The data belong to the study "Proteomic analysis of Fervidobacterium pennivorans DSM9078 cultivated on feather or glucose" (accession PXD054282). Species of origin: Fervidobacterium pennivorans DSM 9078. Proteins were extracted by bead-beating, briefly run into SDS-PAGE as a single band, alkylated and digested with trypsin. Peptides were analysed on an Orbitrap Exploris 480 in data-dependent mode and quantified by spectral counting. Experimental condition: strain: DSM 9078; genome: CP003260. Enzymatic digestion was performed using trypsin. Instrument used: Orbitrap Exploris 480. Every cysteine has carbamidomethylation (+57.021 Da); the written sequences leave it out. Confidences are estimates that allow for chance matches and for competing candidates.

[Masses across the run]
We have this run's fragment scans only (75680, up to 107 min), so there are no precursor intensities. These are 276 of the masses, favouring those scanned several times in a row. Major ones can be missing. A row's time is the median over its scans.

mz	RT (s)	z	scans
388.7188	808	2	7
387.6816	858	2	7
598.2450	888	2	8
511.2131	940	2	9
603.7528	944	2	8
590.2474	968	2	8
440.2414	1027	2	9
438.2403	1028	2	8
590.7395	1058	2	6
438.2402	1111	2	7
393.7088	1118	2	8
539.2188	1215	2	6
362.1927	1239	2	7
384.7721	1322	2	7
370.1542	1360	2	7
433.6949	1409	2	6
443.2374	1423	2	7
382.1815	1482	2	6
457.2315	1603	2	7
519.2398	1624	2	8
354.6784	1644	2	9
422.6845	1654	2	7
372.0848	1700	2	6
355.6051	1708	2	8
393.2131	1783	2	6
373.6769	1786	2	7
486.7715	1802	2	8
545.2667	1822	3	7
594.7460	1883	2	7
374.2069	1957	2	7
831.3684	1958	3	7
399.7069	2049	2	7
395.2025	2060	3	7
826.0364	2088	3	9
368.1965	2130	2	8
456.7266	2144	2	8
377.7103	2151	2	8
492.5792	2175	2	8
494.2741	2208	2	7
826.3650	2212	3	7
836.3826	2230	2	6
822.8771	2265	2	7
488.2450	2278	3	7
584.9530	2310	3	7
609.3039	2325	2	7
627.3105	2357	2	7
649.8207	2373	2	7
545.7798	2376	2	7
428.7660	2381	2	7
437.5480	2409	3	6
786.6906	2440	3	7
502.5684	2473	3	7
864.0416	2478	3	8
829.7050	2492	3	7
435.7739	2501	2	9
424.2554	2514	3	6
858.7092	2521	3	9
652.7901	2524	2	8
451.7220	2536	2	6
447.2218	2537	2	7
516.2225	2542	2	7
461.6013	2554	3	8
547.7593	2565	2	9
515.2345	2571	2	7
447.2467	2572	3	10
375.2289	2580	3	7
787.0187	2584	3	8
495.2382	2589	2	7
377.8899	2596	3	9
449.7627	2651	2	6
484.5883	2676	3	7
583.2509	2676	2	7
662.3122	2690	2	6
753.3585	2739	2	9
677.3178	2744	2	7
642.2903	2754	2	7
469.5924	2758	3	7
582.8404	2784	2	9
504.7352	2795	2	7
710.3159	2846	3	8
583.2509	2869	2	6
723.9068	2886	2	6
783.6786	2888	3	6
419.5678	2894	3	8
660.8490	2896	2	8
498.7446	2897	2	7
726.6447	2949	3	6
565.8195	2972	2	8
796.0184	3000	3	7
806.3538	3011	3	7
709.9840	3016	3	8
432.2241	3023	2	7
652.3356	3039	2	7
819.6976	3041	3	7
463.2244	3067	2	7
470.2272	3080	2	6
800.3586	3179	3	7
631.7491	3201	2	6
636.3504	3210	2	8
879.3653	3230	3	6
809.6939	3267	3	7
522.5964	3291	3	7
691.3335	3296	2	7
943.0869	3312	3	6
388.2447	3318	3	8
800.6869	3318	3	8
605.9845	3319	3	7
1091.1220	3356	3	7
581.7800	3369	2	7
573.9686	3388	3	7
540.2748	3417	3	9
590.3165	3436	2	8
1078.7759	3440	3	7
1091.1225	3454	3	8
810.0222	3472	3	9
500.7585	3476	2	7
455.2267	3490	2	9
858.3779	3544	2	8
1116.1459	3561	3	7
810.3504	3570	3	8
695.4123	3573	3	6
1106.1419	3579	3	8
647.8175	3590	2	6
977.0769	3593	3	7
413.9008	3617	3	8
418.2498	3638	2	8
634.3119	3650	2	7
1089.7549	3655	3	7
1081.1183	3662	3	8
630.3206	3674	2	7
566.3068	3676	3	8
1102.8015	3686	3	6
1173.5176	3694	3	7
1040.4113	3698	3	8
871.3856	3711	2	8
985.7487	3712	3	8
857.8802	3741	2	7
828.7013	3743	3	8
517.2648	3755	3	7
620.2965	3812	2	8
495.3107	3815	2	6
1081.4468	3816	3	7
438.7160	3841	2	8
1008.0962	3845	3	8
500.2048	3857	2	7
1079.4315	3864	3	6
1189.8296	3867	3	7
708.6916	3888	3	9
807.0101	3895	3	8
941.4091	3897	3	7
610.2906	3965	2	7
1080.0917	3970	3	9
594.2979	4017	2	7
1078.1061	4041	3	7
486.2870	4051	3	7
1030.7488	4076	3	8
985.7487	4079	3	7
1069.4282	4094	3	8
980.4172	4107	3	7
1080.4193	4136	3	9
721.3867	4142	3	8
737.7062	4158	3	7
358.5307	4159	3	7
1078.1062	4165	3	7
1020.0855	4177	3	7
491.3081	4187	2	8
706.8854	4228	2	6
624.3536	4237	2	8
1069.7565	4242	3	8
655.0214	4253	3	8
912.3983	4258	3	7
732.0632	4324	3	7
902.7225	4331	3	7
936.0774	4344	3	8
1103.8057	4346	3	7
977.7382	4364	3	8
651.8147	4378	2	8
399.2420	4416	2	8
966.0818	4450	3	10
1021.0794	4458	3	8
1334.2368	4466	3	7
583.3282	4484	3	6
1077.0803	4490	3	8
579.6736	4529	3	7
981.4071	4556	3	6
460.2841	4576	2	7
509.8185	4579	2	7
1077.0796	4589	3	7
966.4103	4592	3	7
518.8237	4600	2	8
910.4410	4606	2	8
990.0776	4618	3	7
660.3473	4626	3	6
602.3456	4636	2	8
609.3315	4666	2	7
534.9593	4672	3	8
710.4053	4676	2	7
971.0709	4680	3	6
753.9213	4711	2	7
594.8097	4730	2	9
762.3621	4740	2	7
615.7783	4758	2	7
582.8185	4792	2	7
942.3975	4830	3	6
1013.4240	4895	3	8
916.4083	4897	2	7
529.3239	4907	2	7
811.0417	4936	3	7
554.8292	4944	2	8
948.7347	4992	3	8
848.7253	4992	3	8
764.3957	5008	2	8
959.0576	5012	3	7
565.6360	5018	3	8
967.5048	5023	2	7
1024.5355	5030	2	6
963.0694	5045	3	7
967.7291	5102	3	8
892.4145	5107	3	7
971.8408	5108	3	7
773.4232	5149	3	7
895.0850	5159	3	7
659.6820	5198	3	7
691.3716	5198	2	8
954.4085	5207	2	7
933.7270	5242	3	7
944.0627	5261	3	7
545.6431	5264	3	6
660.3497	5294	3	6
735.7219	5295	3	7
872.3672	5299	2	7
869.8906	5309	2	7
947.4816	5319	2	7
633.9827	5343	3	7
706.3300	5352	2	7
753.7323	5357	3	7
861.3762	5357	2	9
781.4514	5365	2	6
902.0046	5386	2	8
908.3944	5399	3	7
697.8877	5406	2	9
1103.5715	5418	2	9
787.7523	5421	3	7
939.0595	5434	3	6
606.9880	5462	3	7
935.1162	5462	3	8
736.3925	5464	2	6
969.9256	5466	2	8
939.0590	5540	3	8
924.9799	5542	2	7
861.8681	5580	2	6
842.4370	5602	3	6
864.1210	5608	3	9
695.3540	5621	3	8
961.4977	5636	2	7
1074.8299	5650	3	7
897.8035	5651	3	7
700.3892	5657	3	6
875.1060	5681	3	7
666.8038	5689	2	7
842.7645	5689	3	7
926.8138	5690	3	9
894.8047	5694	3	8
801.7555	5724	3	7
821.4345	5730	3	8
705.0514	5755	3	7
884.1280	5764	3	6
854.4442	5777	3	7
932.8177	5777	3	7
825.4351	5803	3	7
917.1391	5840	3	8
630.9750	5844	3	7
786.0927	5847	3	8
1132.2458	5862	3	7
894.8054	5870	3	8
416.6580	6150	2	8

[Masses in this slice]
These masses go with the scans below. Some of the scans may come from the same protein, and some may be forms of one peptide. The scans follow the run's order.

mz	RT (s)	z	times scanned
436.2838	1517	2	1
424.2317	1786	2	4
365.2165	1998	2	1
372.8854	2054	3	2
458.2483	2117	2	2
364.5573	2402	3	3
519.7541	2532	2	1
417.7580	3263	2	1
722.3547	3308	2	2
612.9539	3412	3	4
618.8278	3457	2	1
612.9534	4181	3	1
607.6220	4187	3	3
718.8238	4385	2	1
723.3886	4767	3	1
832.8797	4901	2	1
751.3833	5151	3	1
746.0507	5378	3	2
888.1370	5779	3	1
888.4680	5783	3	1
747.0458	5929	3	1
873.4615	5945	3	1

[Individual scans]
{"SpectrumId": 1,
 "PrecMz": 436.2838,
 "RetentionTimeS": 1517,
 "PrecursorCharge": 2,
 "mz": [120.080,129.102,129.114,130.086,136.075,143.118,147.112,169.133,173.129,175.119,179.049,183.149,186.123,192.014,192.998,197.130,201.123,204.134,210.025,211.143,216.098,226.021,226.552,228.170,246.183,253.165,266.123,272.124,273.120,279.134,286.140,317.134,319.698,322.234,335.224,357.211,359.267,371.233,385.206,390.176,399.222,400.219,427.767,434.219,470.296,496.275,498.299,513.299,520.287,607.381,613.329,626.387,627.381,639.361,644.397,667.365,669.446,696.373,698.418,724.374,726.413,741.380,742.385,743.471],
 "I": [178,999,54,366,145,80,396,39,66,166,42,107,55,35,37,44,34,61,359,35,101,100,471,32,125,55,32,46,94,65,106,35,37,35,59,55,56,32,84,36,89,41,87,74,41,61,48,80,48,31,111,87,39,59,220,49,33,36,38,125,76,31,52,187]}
Peak annotations:
| m/z | ion |
|---|---|
| 147.112 | y1 +K |
| 246.183 | y2 +V |
| 359.267 | y3 +I |
| 644.397 | y6 +GDI |
| 743.471 | y7 +V |
| 228.170 | b2 +KV |
| 400.219 | b4 +GD |
| 513.299 | b5 +I |
| 626.387 | b6 +I |
| 129.102 | y1-H2O |
| 130.086 | y1-NH3 |
| 627.381 | y6-NH3 |
| 211.143 | b2-NH3 |
| 496.275 | b5-NH3 |
| 427.767 | precursor-NH3++ |
| 272.124 | int. VGD |
| 286.140 | int. GDI |
| 385.206 | int. VGDI |
| 399.222 | int. GDII |
Top candidate: KVGDIIVK 99%

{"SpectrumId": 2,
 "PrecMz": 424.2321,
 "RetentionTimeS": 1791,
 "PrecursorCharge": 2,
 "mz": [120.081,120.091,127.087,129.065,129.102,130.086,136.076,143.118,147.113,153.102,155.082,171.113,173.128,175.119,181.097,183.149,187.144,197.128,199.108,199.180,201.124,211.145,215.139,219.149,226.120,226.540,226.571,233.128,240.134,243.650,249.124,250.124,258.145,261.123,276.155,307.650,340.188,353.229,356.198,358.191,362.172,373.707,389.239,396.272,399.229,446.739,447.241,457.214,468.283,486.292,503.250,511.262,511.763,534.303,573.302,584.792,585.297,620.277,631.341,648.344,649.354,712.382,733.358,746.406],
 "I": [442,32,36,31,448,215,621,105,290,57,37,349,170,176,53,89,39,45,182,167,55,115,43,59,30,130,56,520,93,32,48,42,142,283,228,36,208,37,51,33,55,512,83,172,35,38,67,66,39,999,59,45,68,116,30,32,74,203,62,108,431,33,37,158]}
Peak annotations:
| m/z | ion |
|---|---|
| 147.113 | y1 +K |
| 276.155 | y2 +E |
| 389.239 | y3 +L |
| 486.292 | y4 +P |
| 243.650 | y4++ |
| 649.354 | y5 +Y |
| 746.406 | y6 +P |
| 373.707 | y6++ |
| 199.108 | b2 +TP |
| 362.172 | b3 +Y |
| 129.102 | y1-H2O |
| 130.086 | y1-NH3 |
| 258.145 | y2-H2O |
| 468.283 | y4-H2O |
| 631.341 | y5-H2O |
| 181.097 | b2-H2O |
| 171.113 | a2 |
| 183.149 | int. PL-CO |
| 211.145 | int. PL |
| 233.128 | int. PY-CO |
| 261.123 | int. PY |
| 340.188 | int. PLE |
| 503.250 | int. YPLE |
| 136.076 | imm Y |
Top candidate: TPYPLEK 99%

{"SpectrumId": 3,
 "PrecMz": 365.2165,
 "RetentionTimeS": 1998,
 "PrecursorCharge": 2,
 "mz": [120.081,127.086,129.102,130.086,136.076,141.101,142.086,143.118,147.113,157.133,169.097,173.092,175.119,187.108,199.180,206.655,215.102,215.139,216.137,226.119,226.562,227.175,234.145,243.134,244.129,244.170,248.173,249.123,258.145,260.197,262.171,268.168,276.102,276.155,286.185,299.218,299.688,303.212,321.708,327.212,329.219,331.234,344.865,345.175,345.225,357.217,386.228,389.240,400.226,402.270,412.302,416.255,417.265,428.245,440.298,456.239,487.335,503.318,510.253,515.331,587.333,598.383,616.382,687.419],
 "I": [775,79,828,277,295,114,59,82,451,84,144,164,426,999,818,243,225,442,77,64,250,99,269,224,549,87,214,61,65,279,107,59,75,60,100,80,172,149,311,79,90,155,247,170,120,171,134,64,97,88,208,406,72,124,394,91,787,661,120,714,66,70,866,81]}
Peak annotations: no ion series assigned
Top candidate: none found

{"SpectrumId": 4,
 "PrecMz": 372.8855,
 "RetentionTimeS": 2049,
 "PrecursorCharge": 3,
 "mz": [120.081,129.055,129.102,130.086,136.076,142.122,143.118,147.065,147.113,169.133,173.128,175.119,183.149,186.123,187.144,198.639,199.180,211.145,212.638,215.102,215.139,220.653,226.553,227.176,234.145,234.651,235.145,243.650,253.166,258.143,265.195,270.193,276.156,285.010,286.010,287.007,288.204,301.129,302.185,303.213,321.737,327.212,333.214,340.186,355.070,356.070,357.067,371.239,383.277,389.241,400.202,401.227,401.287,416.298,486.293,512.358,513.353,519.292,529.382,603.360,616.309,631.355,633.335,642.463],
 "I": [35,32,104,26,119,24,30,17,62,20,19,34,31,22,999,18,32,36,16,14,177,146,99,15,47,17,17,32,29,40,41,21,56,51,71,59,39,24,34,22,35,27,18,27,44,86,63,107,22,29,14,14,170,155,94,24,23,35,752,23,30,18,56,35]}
Relative to scan 2, this peptide measures about 269.19 Da heavier. Recurring here: that scan's y1, y2, y3, y4 and y4++. Moved by the same mass: scan 2's b3 to 631.355 (b5 here).
Peak annotations:
| m/z | ion |
|---|---|
| 147.113 | y1 +K |
| 276.156 | y2 +E |
| 389.241 | y3 +L |
| 486.293 | y4 +P |
| 243.650 | y4++ |
| 270.193 | b2 +IR |
| 371.239 | b3 +T |
| 186.123 | b3++ |
| 234.651 | b4++ +P |
| 631.355 | b5 +Y |
| 129.102 | y1-H2O |
| 130.086 | y1-NH3 |
| 258.143 | y2-H2O |
| 253.166 | b2-NH3 |
| 603.360 | a5 |
| 136.076 | imm Y |
Top candidate: IRTPYPLEK 90%

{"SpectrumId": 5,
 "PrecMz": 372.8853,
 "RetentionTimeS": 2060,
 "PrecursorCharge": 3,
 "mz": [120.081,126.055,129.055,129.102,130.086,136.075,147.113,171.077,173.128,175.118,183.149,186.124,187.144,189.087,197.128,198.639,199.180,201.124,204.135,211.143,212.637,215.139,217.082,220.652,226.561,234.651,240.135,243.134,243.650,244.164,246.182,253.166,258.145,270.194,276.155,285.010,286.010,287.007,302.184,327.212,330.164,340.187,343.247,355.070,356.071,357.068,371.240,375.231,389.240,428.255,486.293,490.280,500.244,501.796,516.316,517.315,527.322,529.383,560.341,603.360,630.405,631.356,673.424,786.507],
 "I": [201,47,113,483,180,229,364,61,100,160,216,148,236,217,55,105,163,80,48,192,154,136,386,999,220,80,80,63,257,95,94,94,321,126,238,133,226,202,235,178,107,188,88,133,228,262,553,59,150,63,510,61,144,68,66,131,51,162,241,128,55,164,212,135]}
Same precursor as scan 4 and at about the same time. Shared peaks include that scan's b3++, b4++, b5, y1, y2, y3, y4 and y4++.
Peak annotations:
| m/z | ion |
|---|---|
| 147.113 | y1 +K |
| 276.155 | y2 +E |
| 389.240 | y3 +L |
| 486.293 | y4 +P |
| 243.650 | y4++ |
| 270.194 | b2 +IR |
| 371.240 | b3 +T |
| 186.124 | b3++ |
| 234.651 | b4++ +P |
| 631.356 | b5 +Y |
| 129.102 | y1-H2O |
| 130.086 | y1-NH3 |
| 258.145 | y2-H2O |
| 253.166 | b2-NH3 |
| 343.247 | a3 |
| 603.360 | a5 |
| 340.187 | int. PLE |
| 136.075 | imm Y |
Top candidate: IRTPYPLEK 99%

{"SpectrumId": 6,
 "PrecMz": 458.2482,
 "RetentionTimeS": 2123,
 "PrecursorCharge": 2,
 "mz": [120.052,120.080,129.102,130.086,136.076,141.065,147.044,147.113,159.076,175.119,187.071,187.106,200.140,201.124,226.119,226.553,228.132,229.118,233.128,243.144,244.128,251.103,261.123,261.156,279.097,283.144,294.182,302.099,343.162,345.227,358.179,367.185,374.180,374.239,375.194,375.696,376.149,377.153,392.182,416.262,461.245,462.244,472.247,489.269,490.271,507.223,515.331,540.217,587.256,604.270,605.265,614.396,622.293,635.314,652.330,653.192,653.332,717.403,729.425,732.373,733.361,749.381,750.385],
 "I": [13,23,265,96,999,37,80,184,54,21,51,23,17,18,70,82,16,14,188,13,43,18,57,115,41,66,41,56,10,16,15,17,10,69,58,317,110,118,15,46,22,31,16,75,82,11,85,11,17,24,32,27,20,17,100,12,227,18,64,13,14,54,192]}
Peak annotations:
| m/z | ion |
|---|---|
| 175.119 | y1 +R |
| 345.227 | y3 +GI |
| 416.262 | y4 +A |
| 515.331 | y5 +V |
| 614.396 | y6 +V |
| 729.425 | y7 +D |
| 187.071 | b2 +GE |
| 302.099 | b3 +D |
| 159.076 | a2 |
Top candidate: GEDVVAGIR 90%

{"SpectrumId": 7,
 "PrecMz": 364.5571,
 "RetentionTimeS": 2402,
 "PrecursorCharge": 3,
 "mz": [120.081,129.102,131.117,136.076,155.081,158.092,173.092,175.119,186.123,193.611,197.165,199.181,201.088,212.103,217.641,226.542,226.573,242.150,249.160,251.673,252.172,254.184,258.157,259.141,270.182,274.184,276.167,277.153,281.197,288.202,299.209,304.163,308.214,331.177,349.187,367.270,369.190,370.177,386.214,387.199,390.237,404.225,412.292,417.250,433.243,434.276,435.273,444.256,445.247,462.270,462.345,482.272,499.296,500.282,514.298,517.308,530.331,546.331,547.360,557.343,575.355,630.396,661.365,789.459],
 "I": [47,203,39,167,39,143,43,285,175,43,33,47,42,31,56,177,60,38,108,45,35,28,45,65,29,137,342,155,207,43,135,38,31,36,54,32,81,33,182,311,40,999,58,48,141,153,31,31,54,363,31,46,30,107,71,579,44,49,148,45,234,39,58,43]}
Peak annotations:
| m/z | ion |
|---|---|
| 175.119 | y1 +R |
| 276.167 | y2 +T |
| 404.225 | y3 +Q |
| 517.308 | y4 +L |
| 630.396 | y5 +I |
| 186.123 | b2 +GK |
| 299.209 | b3 +L |
| 462.270 | b4 +Y |
| 575.355 | b5 +I |
| 158.092 | y1-NH3 |
| 258.157 | y2-H2O |
| 259.141 | y2-NH3 |
| 386.214 | y3-H2O |
| 387.199 | y3-NH3 |
| 193.611 | y3-H2O++ |
| 499.296 | y4-H2O |
| 500.282 | y4-NH3 |
| 281.197 | b3-H2O |
| 444.256 | b4-H2O |
| 445.247 | b4-NH3 |
| 557.343 | b5-H2O |
| 434.276 | a4 |
| 547.360 | a5 |
| 546.331 | precursor++ |
| 242.150 | int. LQ |
| 249.160 | int. LY-CO |
| 277.153 | int. LY |
| 390.237 | int. LYI |
| 136.076 | imm Y |
Top candidate: GKLYILQTR 99%

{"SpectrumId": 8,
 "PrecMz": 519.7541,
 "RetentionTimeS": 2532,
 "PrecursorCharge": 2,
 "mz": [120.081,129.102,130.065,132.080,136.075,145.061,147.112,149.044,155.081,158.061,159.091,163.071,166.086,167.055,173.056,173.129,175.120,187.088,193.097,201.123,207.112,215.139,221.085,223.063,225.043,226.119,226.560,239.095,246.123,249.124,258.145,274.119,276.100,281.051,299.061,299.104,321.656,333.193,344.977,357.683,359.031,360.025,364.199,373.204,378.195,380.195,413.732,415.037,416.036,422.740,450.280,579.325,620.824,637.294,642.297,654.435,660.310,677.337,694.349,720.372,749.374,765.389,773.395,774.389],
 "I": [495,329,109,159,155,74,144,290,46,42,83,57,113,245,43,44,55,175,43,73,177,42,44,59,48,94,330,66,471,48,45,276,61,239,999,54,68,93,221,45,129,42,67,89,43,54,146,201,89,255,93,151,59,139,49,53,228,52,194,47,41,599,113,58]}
Peak annotations:
| m/z | ion |
|---|---|
| 147.112 | y1 +K |
| 450.280 | y3 +FR |
| 579.325 | y4 +E |
| 694.349 | y5 +D |
| 765.389 | y6 +A |
| 274.119 | b2 +SW |
| 129.102 | y1-H2O |
| 246.123 | a2 |
| 120.081 | imm F |
| 159.091 | imm W |
Top candidate: SWADEFRK 99%

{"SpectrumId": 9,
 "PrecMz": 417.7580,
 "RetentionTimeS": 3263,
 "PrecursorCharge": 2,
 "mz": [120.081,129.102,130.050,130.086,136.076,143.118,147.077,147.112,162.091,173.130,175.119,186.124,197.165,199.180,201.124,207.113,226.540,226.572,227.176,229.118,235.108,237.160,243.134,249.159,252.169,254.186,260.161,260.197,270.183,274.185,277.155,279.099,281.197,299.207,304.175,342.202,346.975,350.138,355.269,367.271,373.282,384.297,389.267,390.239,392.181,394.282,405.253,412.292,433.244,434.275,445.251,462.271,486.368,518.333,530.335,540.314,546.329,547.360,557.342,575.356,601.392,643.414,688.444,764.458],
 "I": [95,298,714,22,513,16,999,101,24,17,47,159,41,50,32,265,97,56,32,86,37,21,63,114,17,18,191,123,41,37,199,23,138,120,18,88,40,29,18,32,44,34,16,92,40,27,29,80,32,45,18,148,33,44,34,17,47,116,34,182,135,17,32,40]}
Against scan 7, this peptide measures about 257.15 Da lighter. The peaks in common include scan 7's b2, b3, b4 and b5. Moved by the same mass: scan 7's y3 to 147.077 (y1 here), y4 to 260.161 (y2 here).
Peak annotations:
| m/z | ion |
|---|---|
| 147.077 | y1 +Q |
| 260.161 | y2 +L |
| 186.124 | b2 +GK |
| 299.207 | b3 +L |
| 462.271 | b4 +Y |
| 575.356 | b5 +I |
| 688.444 | b6 +L |
| 130.050 | y1-NH3 |
| 243.134 | y2-NH3 |
| 281.197 | b3-H2O |
| 557.342 | b5-H2O |
| 434.275 | a4 |
| 547.360 | a5 |
| 199.180 | int. IL-CO |
| 227.176 | int. IL |
| 249.159 | int. LY-CO |
| 277.155 | int. LY |
| 390.239 | int. LYI |
| 405.253 | int. KLY |
| 518.333 | int. KLYI |
| 136.076 | imm Y |
Top candidate: GKLYILQ 95%

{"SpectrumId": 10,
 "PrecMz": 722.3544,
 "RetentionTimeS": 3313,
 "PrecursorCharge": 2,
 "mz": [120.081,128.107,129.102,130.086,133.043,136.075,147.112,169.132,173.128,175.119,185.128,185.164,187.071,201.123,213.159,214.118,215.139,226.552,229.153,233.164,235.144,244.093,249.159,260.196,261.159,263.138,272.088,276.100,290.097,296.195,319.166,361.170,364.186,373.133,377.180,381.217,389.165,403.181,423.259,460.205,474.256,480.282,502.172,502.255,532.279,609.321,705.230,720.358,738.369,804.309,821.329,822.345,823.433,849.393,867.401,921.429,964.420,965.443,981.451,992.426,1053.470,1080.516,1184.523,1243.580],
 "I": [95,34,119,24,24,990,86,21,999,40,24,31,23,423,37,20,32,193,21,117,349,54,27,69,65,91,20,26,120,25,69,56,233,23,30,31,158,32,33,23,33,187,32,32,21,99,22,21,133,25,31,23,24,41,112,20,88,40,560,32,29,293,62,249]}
Peak annotations:
| m/z | ion |
|---|---|
| 147.112 | y1 +K |
| 260.196 | y2 +L |
| 423.259 | y3 +Y |
| 480.282 | y4 +G |
| 609.321 | y5 +E |
| 738.369 | y6 +E |
| 867.401 | y7 +E |
| 981.451 | y8 +N |
| 1080.516 | y9 +V |
| 1243.580 | y10 +Y |
| 201.123 | b2 +SI |
| 364.186 | b3 +Y |
| 964.420 | b8 |
| 129.102 | y1-H2O |
| 130.086 | y1-NH3 |
| 720.358 | y6-H2O |
| 361.170 | y6-NH3++ |
| 849.393 | y7-H2O |
| 173.128 | a2 |
| 187.071 | int. EG |
| 214.118 | int. VN |
| 235.144 | int. YV-CO |
| 244.093 | int. NE |
| 263.138 | int. YV |
| 373.133 | int. NEE |
| 377.180 | int. YVN |
| 136.075 | imm Y |
Top candidate: SIYVNEEEGYLK 99%

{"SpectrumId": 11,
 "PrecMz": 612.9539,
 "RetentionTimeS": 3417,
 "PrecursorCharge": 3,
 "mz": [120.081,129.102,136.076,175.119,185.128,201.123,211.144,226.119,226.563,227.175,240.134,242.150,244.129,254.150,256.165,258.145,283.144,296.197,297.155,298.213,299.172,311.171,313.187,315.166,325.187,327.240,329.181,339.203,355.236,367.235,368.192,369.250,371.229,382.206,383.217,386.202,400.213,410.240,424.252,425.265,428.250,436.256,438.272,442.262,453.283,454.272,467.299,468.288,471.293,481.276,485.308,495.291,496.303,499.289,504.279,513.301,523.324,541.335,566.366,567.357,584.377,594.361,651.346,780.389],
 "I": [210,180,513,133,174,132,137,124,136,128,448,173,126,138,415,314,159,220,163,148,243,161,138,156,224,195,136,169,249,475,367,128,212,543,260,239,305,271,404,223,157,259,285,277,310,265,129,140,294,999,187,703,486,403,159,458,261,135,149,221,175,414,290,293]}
Peak annotations:
| m/z | ion |
|---|---|
| 175.119 | y1 +R |
| 504.279 | y4 +TVE |
| 651.346 | y5 +F |
| 780.389 | y6 +E |
| 386.202 | y3-NH3 |
| 244.129 | y4-NH3++ |
| 283.144 | a2 |
| 120.081 | imm F |
| 136.076 | imm Y |
Top candidate: YFKDM(ox)QDIEFTVER 90%

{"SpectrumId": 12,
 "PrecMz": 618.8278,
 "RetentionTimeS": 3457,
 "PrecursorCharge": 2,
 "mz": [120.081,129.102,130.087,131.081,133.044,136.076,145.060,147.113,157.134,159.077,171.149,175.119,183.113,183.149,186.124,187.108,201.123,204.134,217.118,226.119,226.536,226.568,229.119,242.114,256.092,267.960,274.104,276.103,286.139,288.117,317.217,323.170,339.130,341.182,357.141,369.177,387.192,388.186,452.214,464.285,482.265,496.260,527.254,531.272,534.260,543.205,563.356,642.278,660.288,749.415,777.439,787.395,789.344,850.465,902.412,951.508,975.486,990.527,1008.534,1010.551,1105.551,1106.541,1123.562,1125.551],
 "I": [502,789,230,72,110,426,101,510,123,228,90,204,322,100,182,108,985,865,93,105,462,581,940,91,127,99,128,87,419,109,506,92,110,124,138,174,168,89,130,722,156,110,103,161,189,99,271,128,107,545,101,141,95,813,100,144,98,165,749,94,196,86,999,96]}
Peak annotations:
| m/z | ion |
|---|---|
| 147.113 | y1 +K |
| 204.134 | y2 +G |
| 317.217 | y3 +L |
| 464.285 | y4 +F |
| 563.356 | y5 +V |
| 749.415 | y7 +GE |
| 850.465 | y8 +T |
| 951.508 | y9 +T |
| 1008.534 | y10 +G |
| 1123.562 | y11 +D |
| 229.119 | b2 +ID |
| 286.139 | b3 +G |
| 387.192 | b4 +T |
| 129.102 | y1-H2O |
| 130.087 | y1-NH3 |
| 186.124 | y2-H2O |
| 187.108 | y2-NH3 |
| 990.527 | y10-H2O |
| 496.260 | y10-NH3++ |
| 1105.551 | y11-H2O |
| 1106.541 | y11-NH3 |
| 369.177 | b4-H2O |
| 902.412 | b9-H2O |
| 201.123 | a2 |
| 131.081 | int. GT-CO |
| 159.077 | int. GT |
| 256.092 | int. DGT-H2O |
| 274.104 | int. DGT |
| 288.117 | int. TGE |
| 120.081 | imm F |
Top candidate: IDGTTGEVFLGK 99%

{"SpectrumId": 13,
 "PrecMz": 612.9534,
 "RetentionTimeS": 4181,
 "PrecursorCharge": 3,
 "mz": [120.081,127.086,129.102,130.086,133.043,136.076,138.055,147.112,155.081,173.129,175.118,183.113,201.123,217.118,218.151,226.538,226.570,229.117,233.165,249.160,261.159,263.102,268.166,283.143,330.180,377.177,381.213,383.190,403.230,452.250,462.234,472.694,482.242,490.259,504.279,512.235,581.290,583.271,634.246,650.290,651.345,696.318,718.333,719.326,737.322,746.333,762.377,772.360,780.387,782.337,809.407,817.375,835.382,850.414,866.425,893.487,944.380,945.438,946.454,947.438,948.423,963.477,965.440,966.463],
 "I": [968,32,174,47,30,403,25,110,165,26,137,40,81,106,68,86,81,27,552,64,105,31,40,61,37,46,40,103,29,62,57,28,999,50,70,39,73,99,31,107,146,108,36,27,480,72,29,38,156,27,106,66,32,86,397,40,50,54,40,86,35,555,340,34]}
The same precursor as scan 11, but 13 min later. Recurring here: scan 11's y1, y4, y5 and y6.
Peak annotations:
| m/z | ion |
|---|---|
| 175.118 | y1 +R |
| 403.230 | y3 +VE |
| 504.279 | y4 +T |
| 651.345 | y5 +F |
| 780.387 | y6 +E |
| 944.380 | b7 |
| 472.694 | b7++ |
| 762.377 | y6-H2O |
| 283.143 | a2 |
| 120.081 | imm F |
| 136.076 | imm Y |
Top candidate: YFKDM(ox)QDIEFTVER 90%
Looks chimeric with: LFPGLDEAYAK/2 at m/z 612.32, with y1 147.112, y2 218.151, b2 261.159, y3 381.213, y4 452.250, y5 581.290, y6 696.318, y7 809.407, y8 866.425, y9 963.477

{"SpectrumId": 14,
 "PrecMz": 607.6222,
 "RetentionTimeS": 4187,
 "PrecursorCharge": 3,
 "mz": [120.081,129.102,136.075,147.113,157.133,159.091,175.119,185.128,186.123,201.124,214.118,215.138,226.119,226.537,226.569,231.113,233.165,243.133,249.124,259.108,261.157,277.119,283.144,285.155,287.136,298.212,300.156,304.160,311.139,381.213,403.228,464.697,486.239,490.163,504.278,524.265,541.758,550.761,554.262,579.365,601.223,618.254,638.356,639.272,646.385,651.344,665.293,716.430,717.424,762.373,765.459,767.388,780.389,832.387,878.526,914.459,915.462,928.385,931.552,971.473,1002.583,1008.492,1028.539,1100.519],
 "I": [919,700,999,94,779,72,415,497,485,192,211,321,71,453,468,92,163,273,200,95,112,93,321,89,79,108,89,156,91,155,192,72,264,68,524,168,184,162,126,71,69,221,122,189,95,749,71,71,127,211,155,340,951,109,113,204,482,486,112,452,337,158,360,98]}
Against scan 13, this peptide measures about 15.99 Da lighter. Recurring here: scan 13's y1, y3, y4, y5 and y6. Shifted by that mass, divided by the ion's charge: scan 13's b7 to 928.385, b7++ to 464.697.
Peak annotations:
| m/z | ion |
|---|---|
| 175.119 | y1 +R |
| 304.160 | y2 +E |
| 403.228 | y3 +V |
| 504.278 | y4 +T |
| 651.344 | y5 +F |
| 780.389 | y6 +E |
| 1008.492 | y8 +DI |
| 311.139 | b2 +YF |
| 554.262 | b4 +KD |
| 928.385 | b7 +MQD |
| 464.697 | b7++ |
| 287.136 | y2-NH3 |
| 762.373 | y6-H2O |
| 283.144 | a2 |
| 490.163 | int. DMQD |
| 120.081 | imm F |
| 136.075 | imm Y |
Top candidate: YFKDMQDIEFTVER 99%
Looks chimeric with: AILFESGIYAK/2 at m/z 606.34, with y1 147.113, b2 185.128, b3 298.212, y3 381.213, y7 767.388, y8 914.459

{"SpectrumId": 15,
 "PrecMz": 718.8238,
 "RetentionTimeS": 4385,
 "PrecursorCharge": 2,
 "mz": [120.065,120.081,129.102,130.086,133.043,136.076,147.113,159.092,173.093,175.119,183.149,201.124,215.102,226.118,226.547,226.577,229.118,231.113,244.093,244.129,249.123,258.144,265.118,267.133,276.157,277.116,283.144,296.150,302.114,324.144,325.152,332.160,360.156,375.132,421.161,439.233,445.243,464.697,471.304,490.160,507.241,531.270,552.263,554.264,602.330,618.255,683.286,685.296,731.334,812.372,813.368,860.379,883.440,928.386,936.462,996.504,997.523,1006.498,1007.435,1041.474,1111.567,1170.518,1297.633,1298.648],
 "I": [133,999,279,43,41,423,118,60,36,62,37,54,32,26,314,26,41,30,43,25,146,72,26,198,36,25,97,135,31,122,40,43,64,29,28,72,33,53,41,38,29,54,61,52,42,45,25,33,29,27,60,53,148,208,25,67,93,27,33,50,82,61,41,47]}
Against scan 14, the neutral mass is about 384.21 Da lighter. The peaks in common include scan 14's b4, b7 and b7++. Moved by the same mass: that scan's y4 to 120.065 (y1 here), y5 to 267.133 (y2 here).
Peak annotations:
| m/z | ion |
|---|---|
| 120.065 | y1 +T |
| 267.133 | y2 +F |
| 439.233 | b3 +YFK |
| 554.264 | b4 +D |
| 685.296 | b5 +M |
| 813.368 | b6 +Q |
| 928.386 | b7 +D |
| 464.697 | b7++ |
| 1041.474 | b8 +I |
| 1170.518 | b9 +E |
| 249.123 | y2-H2O |
| 283.144 | a2 |
| 201.124 | int. DI-CO |
| 229.118 | int. DI |
| 244.093 | int. QD |
| 244.129 | int. KD |
| 277.116 | int. EF |
| 375.132 | int. DMQ |
| 490.160 | int. DMQD |
| 120.081 | imm F |
| 136.076 | imm Y |
Top candidate: YFKDMQDIEFT 99%

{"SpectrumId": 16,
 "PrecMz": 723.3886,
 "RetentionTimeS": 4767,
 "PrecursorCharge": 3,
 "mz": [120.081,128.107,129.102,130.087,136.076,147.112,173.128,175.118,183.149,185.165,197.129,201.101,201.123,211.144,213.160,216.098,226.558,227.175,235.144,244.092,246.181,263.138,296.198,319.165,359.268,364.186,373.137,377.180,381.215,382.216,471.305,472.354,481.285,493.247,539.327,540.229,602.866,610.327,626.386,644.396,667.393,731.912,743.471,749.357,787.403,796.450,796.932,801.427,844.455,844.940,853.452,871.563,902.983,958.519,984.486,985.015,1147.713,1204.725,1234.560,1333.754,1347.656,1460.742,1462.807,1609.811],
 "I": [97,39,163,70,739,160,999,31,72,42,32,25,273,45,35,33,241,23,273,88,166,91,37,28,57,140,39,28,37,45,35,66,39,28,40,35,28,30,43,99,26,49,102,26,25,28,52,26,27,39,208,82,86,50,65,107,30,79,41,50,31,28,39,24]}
Relative to scan 10, this peptide measures about 724.45 Da heavier. The peaks in common include that scan's b2, b3 and y1. Shifted by that mass: scan 10's y3 to 1147.713 (y10 here), y4 to 1204.725 (y11 here), y5 to 1333.754 (y12 here), y6 to 1462.807 (y13 here).
Peak annotations:
| m/z | ion |
|---|---|
| 147.112 | y1 +K |
| 246.181 | y2 +V |
| 359.268 | y3 +I |
| 472.354 | y4 +I |
| 644.396 | y6 +GD |
| 743.471 | y7 +V |
| 871.563 | y8 +K |
| 1147.713 | y10 +YL |
| 1204.725 | y11 +G |
| 602.866 | y11++ |
| 1333.754 | y12 +E |
| 667.393 | y12++ |
| 1462.807 | y13 +E |
| 731.912 | y13++ |
| 853.452 | y15++ +NE |
| 902.983 | y16++ +V |
| 201.123 | b2 +SI |
| 364.186 | b3 +Y |
| 129.102 | y1-H2O |
| 130.087 | y1-NH3 |
| 626.386 | y6-H2O |
| 844.455 | y15-H2O++ |
| 844.940 | y15-NH3++ |
| 173.128 | a2 |
| 185.165 | int. IV-CO |
| 213.160 | int. IV |
| 216.098 | int. NE-CO |
| 227.175 | int. II |
| 235.144 | int. YV-CO |
| 244.092 | int. NE |
| 263.138 | int. YV |
| 373.137 | int. NEE |
| 377.180 | int. YVN |
| 136.076 | imm Y |
Top candidate: SIYVNEEEGYLKVGDIIVK 99%

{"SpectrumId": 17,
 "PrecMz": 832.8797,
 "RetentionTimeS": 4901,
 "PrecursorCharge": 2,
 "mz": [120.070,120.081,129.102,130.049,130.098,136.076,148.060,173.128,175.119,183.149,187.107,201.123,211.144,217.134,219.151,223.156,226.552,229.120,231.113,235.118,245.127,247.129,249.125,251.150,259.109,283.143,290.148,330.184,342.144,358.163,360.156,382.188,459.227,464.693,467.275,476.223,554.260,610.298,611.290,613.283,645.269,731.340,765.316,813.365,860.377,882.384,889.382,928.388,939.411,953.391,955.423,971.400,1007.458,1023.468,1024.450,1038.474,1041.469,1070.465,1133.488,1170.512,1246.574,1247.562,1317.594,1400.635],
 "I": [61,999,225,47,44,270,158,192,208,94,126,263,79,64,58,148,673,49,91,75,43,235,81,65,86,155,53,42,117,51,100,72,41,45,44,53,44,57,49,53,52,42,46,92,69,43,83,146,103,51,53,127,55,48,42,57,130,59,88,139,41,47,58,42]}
Compared with scan 14, the neutral mass is about 156.10 Da lighter. The peaks in common include that scan's b4, b7 and b7++. Shifted by that mass: that scan's y2 to 148.060 (y1 here), y3 to 247.129 (y2 here).
Peak annotations:
| m/z | ion |
|---|---|
| 148.060 | y1 +E |
| 247.129 | y2 +V |
| 554.260 | b4 |
| 813.365 | b6 +MQ |
| 928.388 | b7 +D |
| 464.693 | b7++ |
| 1041.469 | b8 +I |
| 1170.512 | b9 +E |
| 130.049 | y1-H2O |
| 229.120 | y2-H2O |
| 1023.468 | b8-H2O |
| 1024.450 | b8-NH3 |
| 283.143 | a2 |
| 358.163 | int. DIE |
| 120.081 | imm F |
| 136.076 | imm Y |
Top candidate: YFKDMQDIEFTVE 99%

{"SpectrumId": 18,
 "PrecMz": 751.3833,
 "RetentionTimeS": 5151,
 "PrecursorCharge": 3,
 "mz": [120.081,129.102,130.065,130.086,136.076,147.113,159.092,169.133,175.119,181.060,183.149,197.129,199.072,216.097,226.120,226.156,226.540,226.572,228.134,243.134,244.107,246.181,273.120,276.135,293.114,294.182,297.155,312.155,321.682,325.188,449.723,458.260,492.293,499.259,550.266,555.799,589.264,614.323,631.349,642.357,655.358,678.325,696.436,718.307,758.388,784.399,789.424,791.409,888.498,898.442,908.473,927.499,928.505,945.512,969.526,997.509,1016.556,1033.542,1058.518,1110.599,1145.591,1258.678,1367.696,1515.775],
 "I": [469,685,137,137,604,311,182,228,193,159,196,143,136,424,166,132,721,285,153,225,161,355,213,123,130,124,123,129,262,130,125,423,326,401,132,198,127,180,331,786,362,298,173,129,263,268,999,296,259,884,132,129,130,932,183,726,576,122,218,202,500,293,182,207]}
Peak annotations:
| m/z | ion |
|---|---|
| 175.119 | y1 +R |
| 550.266 | y4 +IM(ox)D |
| 678.325 | y5 +Q |
| 791.409 | y6 +I |
| 1033.542 | y8 +EL |
| 276.135 | b2 +M(ox)K |
| 631.349 | b5 +ELI |
| 927.499 | b8 +PQA |
| 273.120 | y2-NH3 |
| 614.323 | b5-NH3 |
| 136.076 | imm Y |
| 928.505 | b8 iso1 |
Top candidate: M(ox)KELIPQAYEELIQIM(ox)DR 90%

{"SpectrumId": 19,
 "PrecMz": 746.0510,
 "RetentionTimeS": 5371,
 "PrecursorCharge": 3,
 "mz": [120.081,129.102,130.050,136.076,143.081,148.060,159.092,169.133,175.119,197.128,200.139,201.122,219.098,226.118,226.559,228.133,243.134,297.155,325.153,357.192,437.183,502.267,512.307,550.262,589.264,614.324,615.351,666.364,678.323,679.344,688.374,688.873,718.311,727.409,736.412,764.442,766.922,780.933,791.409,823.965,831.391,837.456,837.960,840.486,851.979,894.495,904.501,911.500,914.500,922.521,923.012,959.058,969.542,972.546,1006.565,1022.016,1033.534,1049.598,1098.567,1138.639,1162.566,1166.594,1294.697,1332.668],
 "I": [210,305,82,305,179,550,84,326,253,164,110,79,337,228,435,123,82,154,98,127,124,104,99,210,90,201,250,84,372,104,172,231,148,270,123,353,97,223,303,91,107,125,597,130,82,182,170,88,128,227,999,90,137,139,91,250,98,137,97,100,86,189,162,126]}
Compared with scan 18, this peptide measures about 16.00 Da lighter. Recurring here: scan 18's y1, y4, y5, y6 and y8. Moved by the same mass: that scan's b5 to 615.351, b8 to 911.500.
Peak annotations:
| m/z | ion |
|---|---|
| 175.119 | y1 +R |
| 437.183 | y3 +M(ox)D |
| 219.098 | y3++ |
| 550.262 | y4 +I |
| 678.323 | y5 +Q |
| 791.409 | y6 +I |
| 904.501 | y7 +L |
| 1033.534 | y8 +E |
| 1162.566 | y9 +E |
| 502.267 | b4 |
| 615.351 | b5 +I |
| 911.500 | b8 +PQA |
| 1332.668 | b11 +YEE |
| 614.324 | y5-CH4SO |
| 727.409 | y6-CH4SO |
| 297.155 | int. PQA |
| 589.264 | int. PQAYE |
| 136.076 | imm Y |
Top candidate: MKELIPQAYEELIQIM(ox)DR 99%

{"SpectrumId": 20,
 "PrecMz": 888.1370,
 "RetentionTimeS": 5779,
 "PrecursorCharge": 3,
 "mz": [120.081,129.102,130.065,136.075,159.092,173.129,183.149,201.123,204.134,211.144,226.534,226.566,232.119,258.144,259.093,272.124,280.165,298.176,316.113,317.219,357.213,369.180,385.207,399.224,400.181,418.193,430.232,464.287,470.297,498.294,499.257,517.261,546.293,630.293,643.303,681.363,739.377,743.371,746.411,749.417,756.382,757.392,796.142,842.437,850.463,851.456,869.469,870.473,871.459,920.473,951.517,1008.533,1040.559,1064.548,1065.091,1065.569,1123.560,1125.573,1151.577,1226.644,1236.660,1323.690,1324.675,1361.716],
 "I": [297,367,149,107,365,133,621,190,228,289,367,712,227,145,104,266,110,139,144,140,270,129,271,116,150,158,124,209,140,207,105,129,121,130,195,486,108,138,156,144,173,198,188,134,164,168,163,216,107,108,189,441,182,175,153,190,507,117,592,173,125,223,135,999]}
Compared with scan 12, the neutral mass is about 1425.75 Da heavier. The peaks in common include that scan's y2, y3, y4, y7, y8, y9, y10 and y11.
Peak annotations:
| m/z | ion |
|---|---|
| 204.134 | y2 +GK |
| 317.219 | y3 +L |
| 464.287 | y4 +F |
| 749.417 | y7 +GEV |
| 850.463 | y8 +T |
| 951.517 | y9 +T |
| 1008.533 | y10 +G |
| 1123.560 | y11 +D |
| 1236.660 | y12 +I |
| 1323.690 | y13 +S |
| 272.124 | b3 +VGD |
| 385.207 | b4 +I |
| 498.294 | b5 +I |
| 1040.559 | b10 |
| 1226.644 | b11 +W |
| 129.102 | a2 |
| 357.213 | a4 |
| 470.297 | a5 |
| 316.113 | int. EGE |
| 399.224 | int. GDII |
| 120.081 | imm F |
| 159.092 | imm W |
Top candidate: VGDIIVKEGEWLSIDGTTGEVFLGK 99%

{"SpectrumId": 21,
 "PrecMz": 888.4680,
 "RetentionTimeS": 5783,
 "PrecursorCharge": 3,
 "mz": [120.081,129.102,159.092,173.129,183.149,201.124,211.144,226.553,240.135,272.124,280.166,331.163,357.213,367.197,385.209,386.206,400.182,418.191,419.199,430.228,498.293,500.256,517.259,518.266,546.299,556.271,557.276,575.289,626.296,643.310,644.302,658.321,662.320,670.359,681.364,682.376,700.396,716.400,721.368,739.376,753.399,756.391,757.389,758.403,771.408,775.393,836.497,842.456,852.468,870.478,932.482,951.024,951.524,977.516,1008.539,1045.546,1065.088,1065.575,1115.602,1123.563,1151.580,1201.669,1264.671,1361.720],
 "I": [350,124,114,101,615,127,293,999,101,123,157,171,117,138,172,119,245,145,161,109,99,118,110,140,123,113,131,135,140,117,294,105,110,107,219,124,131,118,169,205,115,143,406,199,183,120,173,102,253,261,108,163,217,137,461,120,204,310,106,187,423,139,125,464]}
Peak annotations:
| m/z | ion |
|---|---|
| 951.524 | y9 |
| 1008.539 | y10 +G |
| 1123.563 | y11 +D |
| 272.124 | b3 +VGD |
| 385.209 | b4 +I |
| 498.293 | b5 +I |
| 367.197 | b4-H2O |
| 129.102 | a2 |
| 357.213 | a4 |
| 120.081 | imm F |
| 159.092 | imm W |
Top candidate: VGDIIVKEGEWLSIDGTTGEVFLGK isolated at M+1 90%

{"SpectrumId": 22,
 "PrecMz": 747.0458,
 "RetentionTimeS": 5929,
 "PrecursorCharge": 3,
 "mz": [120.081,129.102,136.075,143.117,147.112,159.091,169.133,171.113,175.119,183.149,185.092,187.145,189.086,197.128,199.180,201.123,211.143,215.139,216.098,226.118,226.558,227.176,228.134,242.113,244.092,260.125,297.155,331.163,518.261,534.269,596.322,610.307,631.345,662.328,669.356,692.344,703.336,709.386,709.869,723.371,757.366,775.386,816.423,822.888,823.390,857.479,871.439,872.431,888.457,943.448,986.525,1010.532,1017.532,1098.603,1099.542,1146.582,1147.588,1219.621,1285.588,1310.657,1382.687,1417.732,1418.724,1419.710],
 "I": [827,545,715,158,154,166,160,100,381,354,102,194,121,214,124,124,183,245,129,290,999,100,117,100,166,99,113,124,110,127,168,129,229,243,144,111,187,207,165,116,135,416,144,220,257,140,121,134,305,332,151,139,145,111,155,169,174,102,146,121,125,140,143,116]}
Peak annotations:
| m/z | ion |
|---|---|
| 175.119 | y1 +R |
| 534.269 | y4 +IMD |
| 662.328 | y5 +Q |
| 1017.532 | y8 +ELI |
| 1146.582 | y9 +E |
| 518.261 | b4 |
| 631.345 | b5 +I |
| 136.075 | imm Y |
| 1147.588 | y9 iso1 |
Top candidate: M(ox)KELIPQ(deam)AYEELIQIMDR isolated at M+2 55%; M(ox)KELIPQAYEELIQIMDR isolated at M+3 10%

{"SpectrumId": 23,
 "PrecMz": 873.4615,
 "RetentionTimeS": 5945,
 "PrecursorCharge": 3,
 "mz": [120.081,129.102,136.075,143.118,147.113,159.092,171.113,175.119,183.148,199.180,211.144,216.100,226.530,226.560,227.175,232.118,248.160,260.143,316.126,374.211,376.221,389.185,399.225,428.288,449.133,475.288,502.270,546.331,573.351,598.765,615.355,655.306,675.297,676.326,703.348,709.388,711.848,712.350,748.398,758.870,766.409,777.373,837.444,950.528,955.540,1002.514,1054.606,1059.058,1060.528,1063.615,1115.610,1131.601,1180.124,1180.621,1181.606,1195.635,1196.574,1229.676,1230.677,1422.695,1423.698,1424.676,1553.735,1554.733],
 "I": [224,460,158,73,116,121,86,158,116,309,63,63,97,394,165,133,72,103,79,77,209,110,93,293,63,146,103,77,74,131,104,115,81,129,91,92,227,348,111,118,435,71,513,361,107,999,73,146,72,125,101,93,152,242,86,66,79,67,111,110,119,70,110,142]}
Against scan 19, this peptide measures about 382.23 Da heavier. Recurring here: scan 19's b4, b5 and y1.
Peak annotations:
| m/z | ion |
|---|---|
| 175.119 | y1 +R |
| 573.351 | y4 +RLE |
| 1002.514 | y16++ |
| 1059.058 | y17++ +I |
| 1115.610 | y18++ +L |
| 1180.124 | y19++ +E |
| 260.143 | b2 +MK |
| 389.185 | b3 +E |
| 502.270 | b4 +L |
| 615.355 | b5 +I |
| 136.075 | imm Y |
| 1180.621 | y19++ iso1 |
Top candidate: MKELIPQAYEELIQIMDRLER 90%

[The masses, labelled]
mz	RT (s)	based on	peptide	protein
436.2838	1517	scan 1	KVGDIIVK	Pyruvate, phosphate dikinase (H9UBV4)
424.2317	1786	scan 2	TPYPLEK	Pyruvate, phosphate dikinase (H9UBV4)
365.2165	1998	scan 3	not assigned	-
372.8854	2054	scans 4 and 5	IRTPYPLEK	Pyruvate, phosphate dikinase (H9UBV4)
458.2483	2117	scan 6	GEDVVAGIR	Pyruvate, phosphate dikinase (H9UBV4)
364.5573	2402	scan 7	GKLYILQTR	Pyruvate, phosphate dikinase (H9UBV4)
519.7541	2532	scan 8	SWADEFRK	Pyruvate, phosphate dikinase (H9UBV4)
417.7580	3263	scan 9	GKLYILQ	Pyruvate, phosphate dikinase (H9UBV4)
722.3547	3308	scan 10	SIYVNEEEGYLK	Pyruvate, phosphate dikinase (H9UBV4)
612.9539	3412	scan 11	YFKDM(ox)QDIEFTVER	Pyruvate, phosphate dikinase (H9UBV4)
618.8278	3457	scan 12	IDGTTGEVFLGK	Pyruvate, phosphate dikinase (H9UBV4)
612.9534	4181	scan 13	YFKDM(ox)QDIEFTVER	Pyruvate, phosphate dikinase (H9UBV4)
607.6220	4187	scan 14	YFKDMQDIEFTVER	Pyruvate, phosphate dikinase (H9UBV4)
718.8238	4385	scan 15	YFKDMQDIEFT	Pyruvate, phosphate dikinase (H9UBV4)
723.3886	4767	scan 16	SIYVNEEEGYLKVGDIIVK	Pyruvate, phosphate dikinase (H9UBV4)
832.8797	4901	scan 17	YFKDMQDIEFTVE	Pyruvate, phosphate dikinase (H9UBV4)
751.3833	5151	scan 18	M(ox)KELIPQAYEELIQIM(ox)DR	Pyruvate, phosphate dikinase (H9UBV4)
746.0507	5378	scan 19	MKELIPQAYEELIQIM(ox)DR	Pyruvate, phosphate dikinase (H9UBV4)
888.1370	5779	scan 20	VGDIIVKEGEWLSIDGTTGEVFLGK	Pyruvate, phosphate dikinase (H9UBV4)
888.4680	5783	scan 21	VGDIIVKEGEWLSIDGTTGEVFLGK isolated at M+1	Pyruvate, phosphate dikinase (H9UBV4)
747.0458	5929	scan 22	M(ox)KELIPQ(deam)AYEELIQIMDR isolated at M+2 (uncertain)	Pyruvate, phosphate dikinase (H9UBV4), if the peptide is right
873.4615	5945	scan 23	MKELIPQAYEELIQIMDRLER	Pyruvate, phosphate dikinase (H9UBV4)

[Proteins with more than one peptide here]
- Scans 1, 2, 4, 5, 6, 7, 8, 9, 10, 11, 12, 13, 14, 15, 16, 17, 18, 19, 20, 21 and 23: 16 peptides of Pyruvate, phosphate dikinase (Ferpe_0884, H9UBV4). These scans cover residues 283-342, 478-514 and 532-539 of its 881 residues. Scan 22 may belong here too.